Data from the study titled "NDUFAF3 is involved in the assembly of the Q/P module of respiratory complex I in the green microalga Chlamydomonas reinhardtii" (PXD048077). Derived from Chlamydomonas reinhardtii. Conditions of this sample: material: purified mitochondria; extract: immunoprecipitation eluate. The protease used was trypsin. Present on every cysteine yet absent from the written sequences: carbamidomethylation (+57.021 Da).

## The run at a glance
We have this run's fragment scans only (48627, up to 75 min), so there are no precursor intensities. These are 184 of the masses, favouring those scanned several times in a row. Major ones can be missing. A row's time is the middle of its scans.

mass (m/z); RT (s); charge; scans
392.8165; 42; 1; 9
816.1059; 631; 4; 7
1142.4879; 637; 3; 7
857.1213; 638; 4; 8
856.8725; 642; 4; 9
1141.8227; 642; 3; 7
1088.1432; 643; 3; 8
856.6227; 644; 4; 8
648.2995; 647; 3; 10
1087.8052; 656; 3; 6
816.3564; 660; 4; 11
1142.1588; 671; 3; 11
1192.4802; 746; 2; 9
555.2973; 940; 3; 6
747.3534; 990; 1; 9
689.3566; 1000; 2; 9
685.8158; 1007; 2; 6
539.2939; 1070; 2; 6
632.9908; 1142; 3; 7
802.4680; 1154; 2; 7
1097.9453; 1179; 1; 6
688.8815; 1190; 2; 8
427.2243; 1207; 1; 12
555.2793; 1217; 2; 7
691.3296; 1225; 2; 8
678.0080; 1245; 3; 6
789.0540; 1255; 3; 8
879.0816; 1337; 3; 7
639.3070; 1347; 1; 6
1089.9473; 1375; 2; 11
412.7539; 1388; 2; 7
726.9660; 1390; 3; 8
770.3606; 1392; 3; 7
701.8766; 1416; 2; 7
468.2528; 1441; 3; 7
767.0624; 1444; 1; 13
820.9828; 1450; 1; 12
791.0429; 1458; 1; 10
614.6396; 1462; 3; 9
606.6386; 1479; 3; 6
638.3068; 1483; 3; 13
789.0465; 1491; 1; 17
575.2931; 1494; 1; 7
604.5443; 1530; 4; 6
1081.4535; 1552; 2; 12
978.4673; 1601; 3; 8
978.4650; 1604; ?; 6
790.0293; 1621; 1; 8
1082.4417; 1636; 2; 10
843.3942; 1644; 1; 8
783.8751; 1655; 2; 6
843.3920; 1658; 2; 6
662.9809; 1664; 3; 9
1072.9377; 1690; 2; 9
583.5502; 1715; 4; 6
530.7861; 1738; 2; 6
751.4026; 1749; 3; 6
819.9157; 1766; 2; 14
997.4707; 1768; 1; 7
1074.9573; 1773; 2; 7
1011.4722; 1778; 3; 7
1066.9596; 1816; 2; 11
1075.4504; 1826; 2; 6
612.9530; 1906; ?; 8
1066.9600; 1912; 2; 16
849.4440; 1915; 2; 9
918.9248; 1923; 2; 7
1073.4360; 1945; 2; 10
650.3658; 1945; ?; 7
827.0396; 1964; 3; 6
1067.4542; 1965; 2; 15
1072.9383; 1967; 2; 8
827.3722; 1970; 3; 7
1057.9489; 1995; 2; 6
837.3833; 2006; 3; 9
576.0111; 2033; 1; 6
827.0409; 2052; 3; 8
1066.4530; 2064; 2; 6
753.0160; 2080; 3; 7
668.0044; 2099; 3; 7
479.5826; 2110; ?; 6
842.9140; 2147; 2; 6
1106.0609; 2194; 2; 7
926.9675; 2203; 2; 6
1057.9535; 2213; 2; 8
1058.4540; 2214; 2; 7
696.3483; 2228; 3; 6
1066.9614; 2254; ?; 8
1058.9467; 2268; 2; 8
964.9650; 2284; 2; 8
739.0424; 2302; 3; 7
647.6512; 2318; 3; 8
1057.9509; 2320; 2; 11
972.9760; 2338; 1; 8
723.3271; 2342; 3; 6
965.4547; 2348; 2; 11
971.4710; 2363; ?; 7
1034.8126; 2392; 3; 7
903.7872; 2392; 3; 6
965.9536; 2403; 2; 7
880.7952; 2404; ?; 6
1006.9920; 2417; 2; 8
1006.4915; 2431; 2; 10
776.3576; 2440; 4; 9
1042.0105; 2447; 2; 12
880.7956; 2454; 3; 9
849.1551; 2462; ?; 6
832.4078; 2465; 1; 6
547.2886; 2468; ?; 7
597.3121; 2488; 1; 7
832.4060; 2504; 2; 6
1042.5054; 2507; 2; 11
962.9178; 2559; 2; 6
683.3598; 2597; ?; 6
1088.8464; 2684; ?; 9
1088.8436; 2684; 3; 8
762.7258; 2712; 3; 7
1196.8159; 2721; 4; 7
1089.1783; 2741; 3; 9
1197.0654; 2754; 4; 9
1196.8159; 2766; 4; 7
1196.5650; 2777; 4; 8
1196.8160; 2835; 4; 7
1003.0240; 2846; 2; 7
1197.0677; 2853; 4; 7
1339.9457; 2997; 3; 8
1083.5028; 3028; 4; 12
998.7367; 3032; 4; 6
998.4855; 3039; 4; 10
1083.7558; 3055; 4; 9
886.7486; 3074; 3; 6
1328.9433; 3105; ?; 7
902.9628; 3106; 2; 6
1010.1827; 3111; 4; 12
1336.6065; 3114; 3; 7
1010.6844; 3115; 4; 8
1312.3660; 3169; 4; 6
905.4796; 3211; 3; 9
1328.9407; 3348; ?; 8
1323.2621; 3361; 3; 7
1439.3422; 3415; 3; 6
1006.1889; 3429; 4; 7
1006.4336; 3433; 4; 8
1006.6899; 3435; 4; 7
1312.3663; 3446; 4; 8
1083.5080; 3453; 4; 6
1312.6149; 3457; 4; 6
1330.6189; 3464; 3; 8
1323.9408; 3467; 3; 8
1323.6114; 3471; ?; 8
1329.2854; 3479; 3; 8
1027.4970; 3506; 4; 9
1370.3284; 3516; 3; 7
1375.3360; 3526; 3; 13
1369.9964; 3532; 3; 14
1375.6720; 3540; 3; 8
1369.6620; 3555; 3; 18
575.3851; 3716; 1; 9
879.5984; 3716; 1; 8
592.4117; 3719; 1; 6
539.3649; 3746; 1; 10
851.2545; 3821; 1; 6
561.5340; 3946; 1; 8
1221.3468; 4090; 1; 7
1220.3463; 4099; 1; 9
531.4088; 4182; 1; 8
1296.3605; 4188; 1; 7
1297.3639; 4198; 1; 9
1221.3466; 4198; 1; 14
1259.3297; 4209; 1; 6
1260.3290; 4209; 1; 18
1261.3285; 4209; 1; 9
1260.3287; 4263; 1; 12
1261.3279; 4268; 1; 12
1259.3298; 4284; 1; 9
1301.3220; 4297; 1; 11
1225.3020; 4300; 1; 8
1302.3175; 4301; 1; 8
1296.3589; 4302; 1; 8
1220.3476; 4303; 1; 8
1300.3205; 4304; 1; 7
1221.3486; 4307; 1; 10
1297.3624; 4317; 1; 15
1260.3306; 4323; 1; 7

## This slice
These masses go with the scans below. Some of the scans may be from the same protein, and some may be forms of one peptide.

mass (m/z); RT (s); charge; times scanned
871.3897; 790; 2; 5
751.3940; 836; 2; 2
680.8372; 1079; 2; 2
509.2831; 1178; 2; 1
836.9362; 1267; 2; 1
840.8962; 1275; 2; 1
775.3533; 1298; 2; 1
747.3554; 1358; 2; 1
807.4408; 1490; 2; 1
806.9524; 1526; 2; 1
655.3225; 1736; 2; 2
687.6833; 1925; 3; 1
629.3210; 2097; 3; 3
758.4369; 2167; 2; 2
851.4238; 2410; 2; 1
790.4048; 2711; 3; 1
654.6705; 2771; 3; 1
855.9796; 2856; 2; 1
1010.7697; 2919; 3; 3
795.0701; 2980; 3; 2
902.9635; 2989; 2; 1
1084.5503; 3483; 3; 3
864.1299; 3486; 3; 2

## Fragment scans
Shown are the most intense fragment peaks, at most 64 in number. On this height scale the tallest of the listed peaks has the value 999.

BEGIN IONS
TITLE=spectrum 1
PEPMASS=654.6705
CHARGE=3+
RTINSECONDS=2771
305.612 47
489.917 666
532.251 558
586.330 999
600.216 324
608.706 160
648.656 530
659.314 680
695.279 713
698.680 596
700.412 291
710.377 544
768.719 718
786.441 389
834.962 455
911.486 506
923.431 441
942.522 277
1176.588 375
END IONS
Assignments: 586.330 [y6], 786.441 [y8], 942.522 [y10], 600.216 [b5], 923.431 [b8], 1176.588 [b11], 695.279 [b6-H2O], 648.656 [prec-H2O+++]
Proposed peptide: DMDTHLPLPGVSIGDIGPK
Confidence: probable, 90%
Source protein: Acyl-coenzyme A oxidase (CHLRE_16g689050v5, A0A2K3CU56)

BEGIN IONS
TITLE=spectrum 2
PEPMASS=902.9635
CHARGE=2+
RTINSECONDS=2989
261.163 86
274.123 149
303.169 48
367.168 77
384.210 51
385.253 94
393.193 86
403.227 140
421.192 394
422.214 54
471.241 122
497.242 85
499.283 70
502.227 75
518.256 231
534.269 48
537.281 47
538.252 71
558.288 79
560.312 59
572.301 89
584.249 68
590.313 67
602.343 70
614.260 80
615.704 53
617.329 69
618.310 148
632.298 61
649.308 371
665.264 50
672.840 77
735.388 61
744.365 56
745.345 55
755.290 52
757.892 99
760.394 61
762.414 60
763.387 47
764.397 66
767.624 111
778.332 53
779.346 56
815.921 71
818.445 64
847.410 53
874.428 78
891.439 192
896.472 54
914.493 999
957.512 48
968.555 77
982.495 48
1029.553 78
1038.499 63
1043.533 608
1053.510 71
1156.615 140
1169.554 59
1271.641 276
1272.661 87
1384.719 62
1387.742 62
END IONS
Assignments: 403.227 [y3], 518.256 [y4], 617.329 [y5], 914.493 [y8], 1043.533 [y9], 1156.615 [y10], 1271.641 [y11], 1384.719 [y12], 274.123 [b2], 421.192 [b3], 534.269 [b4], 649.308 [b5], 891.439 [b7], 896.472 [y8-H2O], 757.892 [y13-NH3++], 744.365 [b6-H2O], 393.193 [a3], 471.241 [LDLE internal]
Proposed peptide: CIFLDLEPTVVDEVR
Confidence: secure, 99%
Source protein: Tubulin alpha-1 chain (TUBA1, P09204) (or a close relative)

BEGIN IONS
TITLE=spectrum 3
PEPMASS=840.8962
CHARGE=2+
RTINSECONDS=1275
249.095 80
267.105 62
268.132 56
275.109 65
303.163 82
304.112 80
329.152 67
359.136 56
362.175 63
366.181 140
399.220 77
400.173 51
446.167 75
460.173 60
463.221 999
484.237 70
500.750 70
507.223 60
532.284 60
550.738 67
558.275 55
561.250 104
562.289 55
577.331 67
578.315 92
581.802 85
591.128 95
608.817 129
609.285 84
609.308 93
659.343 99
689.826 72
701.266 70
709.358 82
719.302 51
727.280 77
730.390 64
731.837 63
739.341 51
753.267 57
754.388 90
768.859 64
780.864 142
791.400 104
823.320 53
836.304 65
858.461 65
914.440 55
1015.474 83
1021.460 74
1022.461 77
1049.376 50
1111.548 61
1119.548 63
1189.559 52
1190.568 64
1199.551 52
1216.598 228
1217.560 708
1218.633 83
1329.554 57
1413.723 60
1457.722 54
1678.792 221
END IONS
Assignments: no assignments
Proposed peptide: unidentified
Several fragments fit a peptide of similar m/z: TTTCPTCKAPVPVM(ox)T, charge 2, m/z 840.40; its peaks: 463.221 [y4], 562.289 [y5], 659.343 [y6], 1119.548 [y10], 1217.560 [b11]

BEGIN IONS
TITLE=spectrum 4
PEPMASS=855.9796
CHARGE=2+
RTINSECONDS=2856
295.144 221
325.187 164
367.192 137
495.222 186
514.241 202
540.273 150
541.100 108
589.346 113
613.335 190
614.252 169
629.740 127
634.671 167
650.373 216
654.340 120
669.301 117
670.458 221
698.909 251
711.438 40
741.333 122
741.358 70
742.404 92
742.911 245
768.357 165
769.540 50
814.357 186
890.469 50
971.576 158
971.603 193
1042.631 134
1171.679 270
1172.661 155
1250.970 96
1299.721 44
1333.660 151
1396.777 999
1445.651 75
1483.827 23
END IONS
Assignments: 670.458 [y6], 769.540 [y7], 971.576 [y9], 1042.631 [y10], 1171.679 [y11], 1299.721 [y12], 650.373 [y12++], 1396.777 [y13], 1483.827 [y14], 742.404 [y14++], 540.273 [b6]
Proposed peptide: GAVSPQEADSVLLLVGR
Confidence: secure, 99%
Source protein: DNA mismatch repair proteins mutS family domain-containing protein (CHLRE_06g250850v5, A0A2K3DLY5)

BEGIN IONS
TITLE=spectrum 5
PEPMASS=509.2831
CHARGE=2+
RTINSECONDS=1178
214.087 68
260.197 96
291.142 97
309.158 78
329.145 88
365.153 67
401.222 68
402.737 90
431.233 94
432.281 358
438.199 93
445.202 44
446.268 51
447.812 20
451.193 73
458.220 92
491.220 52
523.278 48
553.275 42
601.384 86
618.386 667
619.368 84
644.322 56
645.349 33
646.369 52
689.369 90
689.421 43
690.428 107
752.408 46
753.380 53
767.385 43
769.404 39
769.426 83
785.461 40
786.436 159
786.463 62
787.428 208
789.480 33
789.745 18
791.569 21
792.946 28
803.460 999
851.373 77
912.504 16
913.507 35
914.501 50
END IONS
Assignments: 260.197 [y2], 432.281 [y4], 618.386 [y6], 689.421 [y7], 803.460 [y8], 329.145 [b3], 786.436 [y8-NH3]
Proposed peptide: DVNASVATIK
Confidence: secure, 99%
Source protein: Tubulin alpha-1 chain (TUBA1, P09204) (or a close relative)

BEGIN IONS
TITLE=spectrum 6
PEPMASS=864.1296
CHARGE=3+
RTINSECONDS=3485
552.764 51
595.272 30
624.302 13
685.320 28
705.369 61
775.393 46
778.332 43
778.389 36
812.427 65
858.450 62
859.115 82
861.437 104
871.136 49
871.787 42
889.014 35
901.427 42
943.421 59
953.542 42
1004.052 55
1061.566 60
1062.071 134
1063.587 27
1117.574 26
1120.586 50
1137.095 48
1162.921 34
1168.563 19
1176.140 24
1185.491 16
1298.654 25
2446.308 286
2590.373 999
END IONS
Assignments: 889.014 [y16++], 953.542 [y17++], 1004.052 [y18++], 1061.566 [y19++], 2446.308 [y22], 685.320 [b7], 858.450 [prec-NH3+++], 2590.373 [prec], 1062.071 [y19++ isotope]
Proposed peptide: GSPLNDTEEGPAWLEVLRPVLAAR
Confidence: uncertain, 60%
Not ruled out: anything else - uncertain, 40%
Source protein: Acyl-coenzyme A oxidase (CHLRE_16g689050v5, A0A2K3CU56), if the peptide is right

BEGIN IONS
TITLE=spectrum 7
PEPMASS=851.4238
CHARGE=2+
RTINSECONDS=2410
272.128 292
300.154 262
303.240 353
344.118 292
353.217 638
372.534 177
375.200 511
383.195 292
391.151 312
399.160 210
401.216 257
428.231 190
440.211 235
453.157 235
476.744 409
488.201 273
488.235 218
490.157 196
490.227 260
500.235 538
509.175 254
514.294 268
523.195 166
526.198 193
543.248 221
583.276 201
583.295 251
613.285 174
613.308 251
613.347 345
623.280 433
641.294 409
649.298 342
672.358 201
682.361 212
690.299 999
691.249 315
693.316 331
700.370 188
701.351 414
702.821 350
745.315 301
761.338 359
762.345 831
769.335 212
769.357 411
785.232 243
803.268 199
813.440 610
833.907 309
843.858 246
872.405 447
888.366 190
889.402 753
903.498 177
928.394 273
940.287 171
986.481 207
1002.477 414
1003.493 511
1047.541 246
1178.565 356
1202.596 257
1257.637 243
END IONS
Assignments: 375.200 [y3], 490.227 [y4], 690.299 [y6], 761.338 [y7], 889.402 [y8], 1002.477 [y9], 1202.596 [y11], 300.154 [b3], 500.235 [b5], 813.440 [b8]
Proposed peptide: VAEAESLLQAAEDAER
Confidence: secure, 99%
Source protein: Uncharacterized protein (CHLRE_06g259100v5, A0A2K3DMK6)

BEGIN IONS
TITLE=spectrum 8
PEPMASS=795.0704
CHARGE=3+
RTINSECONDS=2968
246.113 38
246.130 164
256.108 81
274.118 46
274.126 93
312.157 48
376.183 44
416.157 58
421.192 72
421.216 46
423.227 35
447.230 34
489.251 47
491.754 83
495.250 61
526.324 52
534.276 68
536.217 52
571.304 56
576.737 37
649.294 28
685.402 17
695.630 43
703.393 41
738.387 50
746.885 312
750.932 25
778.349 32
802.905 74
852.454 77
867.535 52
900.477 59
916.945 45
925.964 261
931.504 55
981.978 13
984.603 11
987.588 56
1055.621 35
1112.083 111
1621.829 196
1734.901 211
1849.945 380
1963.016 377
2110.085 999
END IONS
Compared with scan 2, the neutral mass is about 578.28 Da heavier. Recurring here: that scan's b2, b3, b4 and b5. Moved by the same mass: that scan's y9 to 1621.829 (y14 here), y10 to 1734.901 (y15 here), y11 to 1849.945 (y16 here), y12 to 1963.016 (y17 here).
Assignments: 852.454 [y7], 746.885 [y13++], 1621.829 [y14], 1734.901 [y15], 1849.945 [y16], 1963.016 [y17], 2110.085 [y18], 1112.083 [y19++], 274.118 [b2], 421.192 [b3], 534.276 [b4], 649.294 [b5], 421.216 [y3-H2O], 738.387 [y13-NH3++], 802.905 [y14-NH3++], 916.945 [y16-NH3++], 256.108 [b2-H2O], 246.130 [a2]
Proposed peptide: CIFLDLEPTVVDEVRTGTYR
Confidence: probable, 90%
Source protein: Tubulin alpha-1 chain (TUBA1, P09204) (or a close relative)

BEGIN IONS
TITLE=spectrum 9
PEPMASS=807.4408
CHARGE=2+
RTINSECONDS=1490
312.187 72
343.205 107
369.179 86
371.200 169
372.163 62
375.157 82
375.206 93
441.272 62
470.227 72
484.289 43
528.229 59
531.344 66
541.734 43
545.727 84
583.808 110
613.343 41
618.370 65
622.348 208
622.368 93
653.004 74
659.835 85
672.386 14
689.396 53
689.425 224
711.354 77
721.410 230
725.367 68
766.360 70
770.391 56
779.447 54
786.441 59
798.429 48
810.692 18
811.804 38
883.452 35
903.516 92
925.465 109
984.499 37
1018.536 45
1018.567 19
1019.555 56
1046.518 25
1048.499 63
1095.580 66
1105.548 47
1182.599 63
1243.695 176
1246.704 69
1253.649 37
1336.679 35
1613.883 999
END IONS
Assignments: 531.344 [y5], 618.370 [y6], 689.425 [y7], 903.516 [y9], 1018.536 [y10], 1243.695 [y12], 622.348 [y12++], 721.410 [y14++], 711.354 [b7], 925.465 [b9], 1182.599 [b12], 1253.649 [b13], 672.386 [y7-NH3], 786.441 [y8-H2O], 613.343 [y12-H2O++], 1336.679 [b14-H2O], 798.429 [prec-H2O++], 1613.883 [prec]
Proposed peptide: GDVVPKDVN(deam)ASVATIK
Confidence: secure, 98%
Source protein: Tubulin alpha-1 chain (TUBA1, P09204) (or a close relative)

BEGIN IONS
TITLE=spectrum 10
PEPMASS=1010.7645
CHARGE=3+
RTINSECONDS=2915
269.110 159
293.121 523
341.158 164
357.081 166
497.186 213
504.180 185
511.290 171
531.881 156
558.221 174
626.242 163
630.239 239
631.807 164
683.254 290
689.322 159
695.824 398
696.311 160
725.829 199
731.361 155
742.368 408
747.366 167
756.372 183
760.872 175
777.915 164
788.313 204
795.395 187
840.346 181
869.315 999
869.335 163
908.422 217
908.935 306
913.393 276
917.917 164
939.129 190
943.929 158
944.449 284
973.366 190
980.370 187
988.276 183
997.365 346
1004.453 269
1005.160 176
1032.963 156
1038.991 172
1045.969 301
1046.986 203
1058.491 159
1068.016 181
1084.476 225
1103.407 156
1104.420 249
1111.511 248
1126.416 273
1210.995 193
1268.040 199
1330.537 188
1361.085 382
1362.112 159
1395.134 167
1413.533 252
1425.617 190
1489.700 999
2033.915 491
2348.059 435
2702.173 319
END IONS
Assignments: 497.186 [y4], 626.242 [y5], 683.254 [y6], 869.315 [y8], 997.365 [y10], 1126.416 [y11], 1413.533 [y14], 742.368 [b7], 695.824 [b12++], 1489.700 [b13], 2033.915 [b19], 1045.969 [b20++], 2348.059 [b23], 908.422 [b17-H2O++], 943.929 [b18-H2O++], 2702.173 [b27-H2O]
Proposed peptide: EDLAALEKDFEEVGAESAEGAGEGEGEEY
Confidence: probable, 90%
Source protein: Tubulin alpha-1 chain (TUBA1, P09204) (or a close relative)

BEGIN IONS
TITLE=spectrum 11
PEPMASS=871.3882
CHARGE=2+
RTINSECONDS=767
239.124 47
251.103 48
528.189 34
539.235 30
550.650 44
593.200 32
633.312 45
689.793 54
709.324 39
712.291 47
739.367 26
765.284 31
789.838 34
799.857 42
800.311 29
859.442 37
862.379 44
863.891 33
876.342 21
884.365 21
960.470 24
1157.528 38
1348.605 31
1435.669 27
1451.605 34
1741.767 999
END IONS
Assignments: no assignments
Proposed peptide: no reliable match

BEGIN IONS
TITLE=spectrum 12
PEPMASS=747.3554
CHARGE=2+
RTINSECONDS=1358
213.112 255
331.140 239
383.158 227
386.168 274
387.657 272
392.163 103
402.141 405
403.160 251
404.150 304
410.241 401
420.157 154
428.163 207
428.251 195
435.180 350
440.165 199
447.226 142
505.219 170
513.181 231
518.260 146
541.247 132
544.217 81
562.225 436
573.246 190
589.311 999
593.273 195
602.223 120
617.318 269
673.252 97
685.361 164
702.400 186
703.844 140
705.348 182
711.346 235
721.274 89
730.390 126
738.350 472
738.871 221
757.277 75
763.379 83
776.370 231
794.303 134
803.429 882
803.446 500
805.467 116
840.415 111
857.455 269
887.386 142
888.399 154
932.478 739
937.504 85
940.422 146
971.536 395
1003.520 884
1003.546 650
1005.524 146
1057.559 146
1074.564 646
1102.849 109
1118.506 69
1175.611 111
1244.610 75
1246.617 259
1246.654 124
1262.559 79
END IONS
Assignments: 447.226 [y5], 518.260 [y6], 589.311 [y7], 702.400 [y8], 803.429 [y9], 932.478 [y10], 1003.520 [y11], 1074.564 [y12], 1175.611 [y13], 1246.654 [y14], 703.844 [y15++], 420.157 [b4], 562.225 [b6], 1118.506 [b12], 1262.559 [b14], 685.361 [y8-NH3], 402.141 [b4-H2O], 544.217 [b6-H2O], 673.252 [b7-H2O], 887.386 [b9-H2O], 392.163 [a4], 738.350 [prec-H2O++]
Proposed peptide: SCATAAETLAAASGGR
Confidence: secure, 99%
Source protein: Acyl-coenzyme A oxidase (CHLRE_16g689050v5, A0A2K3CU56)

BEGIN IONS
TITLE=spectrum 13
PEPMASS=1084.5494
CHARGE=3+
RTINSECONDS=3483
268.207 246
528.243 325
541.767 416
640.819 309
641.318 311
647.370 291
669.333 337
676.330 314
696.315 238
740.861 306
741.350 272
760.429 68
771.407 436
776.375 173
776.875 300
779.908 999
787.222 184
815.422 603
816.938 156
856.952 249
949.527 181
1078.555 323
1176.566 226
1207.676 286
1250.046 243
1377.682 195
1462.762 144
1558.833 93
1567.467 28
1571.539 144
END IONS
Assignments: 760.429 [y6], 1558.833 [y14], 779.908 [y14++], 815.422 [y15++], 528.243 [b7], 771.407 [y14-NH3++], 1078.555 [prec-H2O+++]
Proposed peptide: SGTGPAGPAAGTGVQAAEAAAPLTADSDVLEVLMR
Confidence: uncertain, 60%
Not ruled out: anything else - uncertain, 40%
Source protein: Small ribosomal subunit protein uS7 domain-containing protein (CHLRE_14g618700v5, A0A2K3CXT8), if the peptide is right

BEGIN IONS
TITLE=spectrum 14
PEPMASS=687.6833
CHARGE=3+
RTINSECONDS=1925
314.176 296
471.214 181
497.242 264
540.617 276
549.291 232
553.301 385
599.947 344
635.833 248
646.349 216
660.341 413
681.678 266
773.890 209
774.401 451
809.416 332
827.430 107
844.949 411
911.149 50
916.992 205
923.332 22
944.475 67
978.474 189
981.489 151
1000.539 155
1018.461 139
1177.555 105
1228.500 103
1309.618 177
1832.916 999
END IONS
Assignments: 635.833 [y12++], 773.890 [y14++], 809.416 [y15++], 844.949 [y16++], 1832.916 [y18], 981.489 [y19++], 497.242 [b6-H2O], 681.678 [prec-H2O+++]
Proposed peptide: VEGSAAYLNDAATELAPGRR
Confidence: probable, 90%
Source protein: Acyl-coenzyme A oxidase (CHLRE_16g689050v5, A0A2K3CU56)

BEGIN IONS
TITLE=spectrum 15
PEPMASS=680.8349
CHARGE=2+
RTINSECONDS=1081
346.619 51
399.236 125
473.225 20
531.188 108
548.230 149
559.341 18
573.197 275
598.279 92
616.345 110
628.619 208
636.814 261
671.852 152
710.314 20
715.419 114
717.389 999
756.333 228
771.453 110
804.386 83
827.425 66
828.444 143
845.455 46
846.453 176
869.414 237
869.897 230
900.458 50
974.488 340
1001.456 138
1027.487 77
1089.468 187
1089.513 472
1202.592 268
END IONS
Assignments: 616.345 [y6], 717.389 [y7], 845.455 [y8], 974.488 [y9], 1089.513 [y10], 1202.592 [y11], 399.236 [y4-NH3], 827.425 [y8-H2O], 636.814 [y12-NH3++]
Proposed peptide: ASLDEQTAEVAAR
Confidence: secure, 99%
Source protein: Uncharacterized protein (CHLRE_06g259100v5, A0A2K3DMK6)

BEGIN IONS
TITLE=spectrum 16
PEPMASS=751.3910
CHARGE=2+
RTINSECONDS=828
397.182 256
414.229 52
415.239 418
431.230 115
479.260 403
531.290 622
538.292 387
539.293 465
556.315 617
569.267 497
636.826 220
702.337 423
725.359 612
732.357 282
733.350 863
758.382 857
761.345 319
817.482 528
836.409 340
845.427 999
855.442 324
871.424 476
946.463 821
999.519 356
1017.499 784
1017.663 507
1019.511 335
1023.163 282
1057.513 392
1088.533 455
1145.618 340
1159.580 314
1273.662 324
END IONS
Assignments: 431.230 [y4], 758.382 [y7], 845.427 [y8], 946.463 [y9], 1017.499 [y10], 1088.533 [y11], 1159.580 [y12], 636.826 [y13++], 414.229 [b4], 556.315 [b6], 538.292 [b6-H2O], 539.293 [b6-NH3]
Proposed peptide: TQLAAATSQAQAANR
Confidence: secure, 99%
Source protein: Uncharacterized protein (CHLRE_06g259100v5, A0A2K3DMK6)

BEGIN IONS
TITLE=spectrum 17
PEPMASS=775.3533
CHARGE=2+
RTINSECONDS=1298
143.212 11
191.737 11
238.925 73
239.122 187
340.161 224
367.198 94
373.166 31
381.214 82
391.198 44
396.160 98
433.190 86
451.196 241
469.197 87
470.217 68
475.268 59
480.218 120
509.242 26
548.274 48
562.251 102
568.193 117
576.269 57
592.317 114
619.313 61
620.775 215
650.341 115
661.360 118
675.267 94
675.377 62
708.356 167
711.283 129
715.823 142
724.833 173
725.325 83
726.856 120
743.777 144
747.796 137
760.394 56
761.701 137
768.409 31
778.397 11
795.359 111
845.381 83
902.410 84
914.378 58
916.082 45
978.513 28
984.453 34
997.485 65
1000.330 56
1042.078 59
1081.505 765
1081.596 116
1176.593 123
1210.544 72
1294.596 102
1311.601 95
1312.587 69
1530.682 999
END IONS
Assignments: 619.313 [y5], 984.453 [y8], 1081.505 [y9], 1210.544 [y10], 1311.601 [y11], 724.833 [y12++], 340.161 [b3], 469.197 [b4], 715.823 [y12-H2O++], 451.196 [b4-H2O], 576.269 [PSYDL internal]
Proposed peptide: THTEPSYDLAMER
Confidence: secure, 99%
Source protein: Acyl-coenzyme A oxidase (CHLRE_16g689050v5, A0A2K3CU56)

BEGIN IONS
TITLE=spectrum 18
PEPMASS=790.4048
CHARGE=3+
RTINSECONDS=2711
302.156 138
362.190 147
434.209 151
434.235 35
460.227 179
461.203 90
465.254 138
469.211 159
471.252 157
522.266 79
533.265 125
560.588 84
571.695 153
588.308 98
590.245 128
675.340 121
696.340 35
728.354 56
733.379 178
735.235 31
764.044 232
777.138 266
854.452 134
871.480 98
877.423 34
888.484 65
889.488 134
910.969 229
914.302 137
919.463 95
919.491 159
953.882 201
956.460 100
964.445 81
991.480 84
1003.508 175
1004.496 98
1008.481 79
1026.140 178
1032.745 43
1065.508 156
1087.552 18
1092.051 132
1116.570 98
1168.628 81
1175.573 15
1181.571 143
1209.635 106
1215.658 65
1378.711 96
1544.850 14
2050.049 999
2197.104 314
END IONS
Assignments: 888.484 [y8], 1003.508 [y9], 1116.570 [y10], 1215.658 [y11], 1378.711 [y12], 733.379 [y13++], 854.452 [y15++], 2050.049 [y18], 2197.104 [y19], 434.209 [b4], 533.265 [b5], 991.480 [b9]
Proposed peptide: ATFNVEELSYVLN(deam)GGKEQLEK
Confidence: secure, 98%
Source protein: Acyl-coenzyme A oxidase (CHLRE_16g689050v5, A0A2K3CU56)

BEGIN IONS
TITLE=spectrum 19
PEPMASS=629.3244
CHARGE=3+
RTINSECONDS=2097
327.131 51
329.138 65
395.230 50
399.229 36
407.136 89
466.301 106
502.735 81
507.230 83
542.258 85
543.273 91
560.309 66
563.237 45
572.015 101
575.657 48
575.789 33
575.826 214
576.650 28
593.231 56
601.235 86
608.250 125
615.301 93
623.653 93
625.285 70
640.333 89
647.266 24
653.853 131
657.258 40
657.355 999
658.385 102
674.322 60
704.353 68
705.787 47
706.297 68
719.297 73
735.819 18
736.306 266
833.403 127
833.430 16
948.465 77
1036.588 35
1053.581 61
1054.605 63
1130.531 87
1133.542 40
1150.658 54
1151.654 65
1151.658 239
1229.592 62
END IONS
Assignments: 560.309 [y6], 657.355 [y7], 1053.581 [y11], 1150.658 [y12], 575.826 [y12++], 608.250 [b5], 736.306 [b6], 1130.531 [b10], 1229.592 [b11], 543.273 [y6-NH3], 640.333 [y7-NH3], 623.653 [prec-NH3+++], 327.131 [PGGD internal], 395.230 [PPTV internal], 1151.654 [y12 isotope]
Proposed peptide: CGINYQPPTVVPGGDLAK
Confidence: probable, 90%
Source protein: Tubulin alpha-1 chain (TUBA1, P09204)

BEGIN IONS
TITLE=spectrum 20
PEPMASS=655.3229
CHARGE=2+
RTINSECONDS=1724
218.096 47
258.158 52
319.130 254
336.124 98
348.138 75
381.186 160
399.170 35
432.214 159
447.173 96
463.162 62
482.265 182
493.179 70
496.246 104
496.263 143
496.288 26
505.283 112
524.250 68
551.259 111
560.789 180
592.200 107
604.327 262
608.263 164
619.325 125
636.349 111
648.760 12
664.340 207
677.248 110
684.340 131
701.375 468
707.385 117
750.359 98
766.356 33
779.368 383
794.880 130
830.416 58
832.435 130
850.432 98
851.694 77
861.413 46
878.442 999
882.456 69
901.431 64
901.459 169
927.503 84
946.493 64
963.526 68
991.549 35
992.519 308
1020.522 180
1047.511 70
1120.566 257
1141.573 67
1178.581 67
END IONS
Assignments: no assignments
Proposed peptide: unidentified

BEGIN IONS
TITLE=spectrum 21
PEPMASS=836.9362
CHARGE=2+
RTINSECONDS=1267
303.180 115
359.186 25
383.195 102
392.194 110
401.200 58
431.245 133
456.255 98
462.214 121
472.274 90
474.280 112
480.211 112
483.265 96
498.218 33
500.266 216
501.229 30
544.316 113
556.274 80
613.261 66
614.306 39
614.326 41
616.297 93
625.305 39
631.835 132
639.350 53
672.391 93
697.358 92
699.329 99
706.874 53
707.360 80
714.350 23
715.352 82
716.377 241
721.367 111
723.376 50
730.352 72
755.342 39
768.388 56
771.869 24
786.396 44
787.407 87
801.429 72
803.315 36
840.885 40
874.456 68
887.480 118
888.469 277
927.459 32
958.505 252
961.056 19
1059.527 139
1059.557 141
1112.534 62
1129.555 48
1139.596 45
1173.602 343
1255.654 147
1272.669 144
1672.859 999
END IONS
Assignments: 303.180 [y2], 544.316 [y4], 672.391 [y5], 887.480 [y7], 958.505 [y8], 1059.557 [y9], 1173.602 [y10], 1272.669 [y11], 401.200 [b4], 500.266 [b5], 614.306 [b6], 715.352 [b7], 786.396 [b8], 1129.555 [b11], 1255.654 [y11-NH3], 706.874 [y13-H2O++], 707.360 [y13-NH3++], 771.869 [y14-NH3++], 383.195 [b4-H2O], 697.358 [b7-H2O], 768.388 [b8-H2O], 1112.534 [b11-NH3], 472.274 [a5], 1672.859 [prec]
Proposed peptide: LESAVNTASQQLQQR
Confidence: secure, 99%
Source protein: Uncharacterized protein (CHLRE_06g259100v5, A0A2K3DMK6)

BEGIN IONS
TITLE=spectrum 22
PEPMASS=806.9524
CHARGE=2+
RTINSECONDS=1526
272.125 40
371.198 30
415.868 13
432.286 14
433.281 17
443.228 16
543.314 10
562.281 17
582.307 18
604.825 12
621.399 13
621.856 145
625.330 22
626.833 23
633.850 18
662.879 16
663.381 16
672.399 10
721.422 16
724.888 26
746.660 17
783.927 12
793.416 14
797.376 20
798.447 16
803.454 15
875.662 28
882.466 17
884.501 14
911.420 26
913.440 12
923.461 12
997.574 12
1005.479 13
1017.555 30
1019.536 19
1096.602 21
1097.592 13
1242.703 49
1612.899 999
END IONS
Relative to scan 9, the neutral mass is about 0.98 Da lighter. Moved by the same mass, divided by the ion's charge: that scan's y10 to 1017.555, y12 to 1242.703, y12++ to 621.856.
Assignments: 432.286 [y4], 803.454 [y8], 1017.555 [y10], 1242.703 [y12], 621.856 [y12++], 272.125 [b3], 371.198 [b4], 626.833 [b13++], 672.399 [y7-NH3], 662.879 [y13-NH3++], 793.416 [b8-NH3], 582.307 [b12-H2O++], 724.888 [b15-H2O++], 798.447 [prec-NH3++], 1612.899 [prec], 625.330 [PKDVNA internal], 663.381 [y13-NH3++ isotope]
Proposed peptide: GDVVPKDVNASVATIK
Confidence: probable, 90%
Source protein: Tubulin alpha-1 chain (TUBA1, P09204) (or a close relative)

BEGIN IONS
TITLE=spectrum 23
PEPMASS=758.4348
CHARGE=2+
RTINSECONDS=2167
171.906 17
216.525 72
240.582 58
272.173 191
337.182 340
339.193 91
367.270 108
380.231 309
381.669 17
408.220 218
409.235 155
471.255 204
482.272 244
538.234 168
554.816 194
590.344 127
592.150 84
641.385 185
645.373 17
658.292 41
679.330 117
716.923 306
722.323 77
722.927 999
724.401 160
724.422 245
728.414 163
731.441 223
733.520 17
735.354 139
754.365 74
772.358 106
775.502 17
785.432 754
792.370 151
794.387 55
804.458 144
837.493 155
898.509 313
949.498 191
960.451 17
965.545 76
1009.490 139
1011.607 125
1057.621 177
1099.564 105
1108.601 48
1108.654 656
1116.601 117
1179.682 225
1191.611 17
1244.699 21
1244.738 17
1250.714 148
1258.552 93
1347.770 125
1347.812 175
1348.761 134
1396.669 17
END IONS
Assignments: 272.173 [y2], 641.385 [y6], 728.414 [y7], 785.432 [y8], 898.509 [y9], 1011.607 [y10], 1108.654 [y11], 1179.682 [y12], 590.344 [y12++], 1250.714 [y13], 1347.770 [y14], 722.927 [y15++], 337.182 [b4], 408.220 [b5], 731.441 [b8], 1244.699 [b14], 380.231 [a5]
Proposed peptide: APPAAPLLGSNAALPR
Confidence: secure, 99%
Source protein: Uncharacterized protein (CHLRE_06g278194v5, A8J907)

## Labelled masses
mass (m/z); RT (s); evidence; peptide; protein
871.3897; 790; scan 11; not assigned; -
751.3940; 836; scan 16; TQLAAATSQAQAANR; Uncharacterized protein (A0A2K3DMK6)
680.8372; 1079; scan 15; ASLDEQTAEVAAR; Uncharacterized protein (A0A2K3DMK6)
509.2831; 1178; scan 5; DVNASVATIK; TUBA1 (or a close relative)
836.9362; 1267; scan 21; LESAVNTASQQLQQR; Uncharacterized protein (A0A2K3DMK6)
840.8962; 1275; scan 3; not assigned; -
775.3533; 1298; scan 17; THTEPSYDLAMER; Acyl-coenzyme A oxidase (A0A2K3CU56)
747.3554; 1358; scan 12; SCATAAETLAAASGGR; Acyl-coenzyme A oxidase (A0A2K3CU56)
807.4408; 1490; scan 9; GDVVPKDVN(deam)ASVATIK; TUBA1 (or a close relative)
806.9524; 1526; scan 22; GDVVPKDVNASVATIK; TUBA1 (or a close relative)
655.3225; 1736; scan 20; not assigned; -
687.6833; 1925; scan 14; VEGSAAYLNDAATELAPGRR; Acyl-coenzyme A oxidase (A0A2K3CU56)
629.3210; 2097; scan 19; CGINYQPPTVVPGGDLAK; TUBA1
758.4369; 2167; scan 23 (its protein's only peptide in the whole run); APPAAPLLGSNAALPR; Uncharacterized protein (A8J907) (rests on one peptide)
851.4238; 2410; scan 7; VAEAESLLQAAEDAER; Uncharacterized protein (A0A2K3DMK6)
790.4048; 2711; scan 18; ATFNVEELSYVLN(deam)GGKEQLEK; Acyl-coenzyme A oxidase (A0A2K3CU56)
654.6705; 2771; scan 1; DMDTHLPLPGVSIGDIGPK; Acyl-coenzyme A oxidase (A0A2K3CU56)
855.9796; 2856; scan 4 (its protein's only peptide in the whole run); GAVSPQEADSVLLLVGR; DNA mismatch repair proteins mutS family domain-containing protein (A0A2K3DLY5) (rests on one peptide)
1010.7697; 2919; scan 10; EDLAALEKDFEEVGAESAEGAGEGEGEEY; TUBA1 (or a close relative)
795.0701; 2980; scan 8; CIFLDLEPTVVDEVRTGTYR; TUBA1 (or a close relative)
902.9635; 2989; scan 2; CIFLDLEPTVVDEVR; TUBA1 (or a close relative)
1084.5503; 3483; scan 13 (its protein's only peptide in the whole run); SGTGPAGPAAGTGVQAAEAAAPLTADSDVLEVLMR (uncertain); Small ribosomal subunit protein uS7 domain-containing protein (A0A2K3CXT8), if the peptide is right (rests on one peptide)
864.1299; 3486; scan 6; GSPLNDTEEGPAWLEVLRPVLAAR (uncertain); Acyl-coenzyme A oxidase (A0A2K3CU56), if the peptide is right

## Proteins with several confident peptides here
- Scans 1, 12, 14, 17 and 18: 5 peptides of Acyl-coenzyme A oxidase (CHLRE_16g689050v5, A0A2K3CU56). These scans cover residues 26-38, 41-61, 242-260, 481-500 and 526-541 of its 735 residues. Scan 6 may belong here too.
- Scans 2, 5, 8, 9, 10, 19 and 22: 6 peptides of Tubulin alpha-1 chain (TUBA1, P09204). These scans cover residues 65-84, 321-336, 353-370 and 423-451 of its 451 residues. 5 of the peptides could also come from a close relative.
- Scans 7, 15, 16 and 21: 4 peptides of Uncharacterized protein (CHLRE_06g259100v5, A0A2K3DMK6). These scans cover residues 483-497, 506-518, 744-758 and 1250-1265 of its 1304 residues.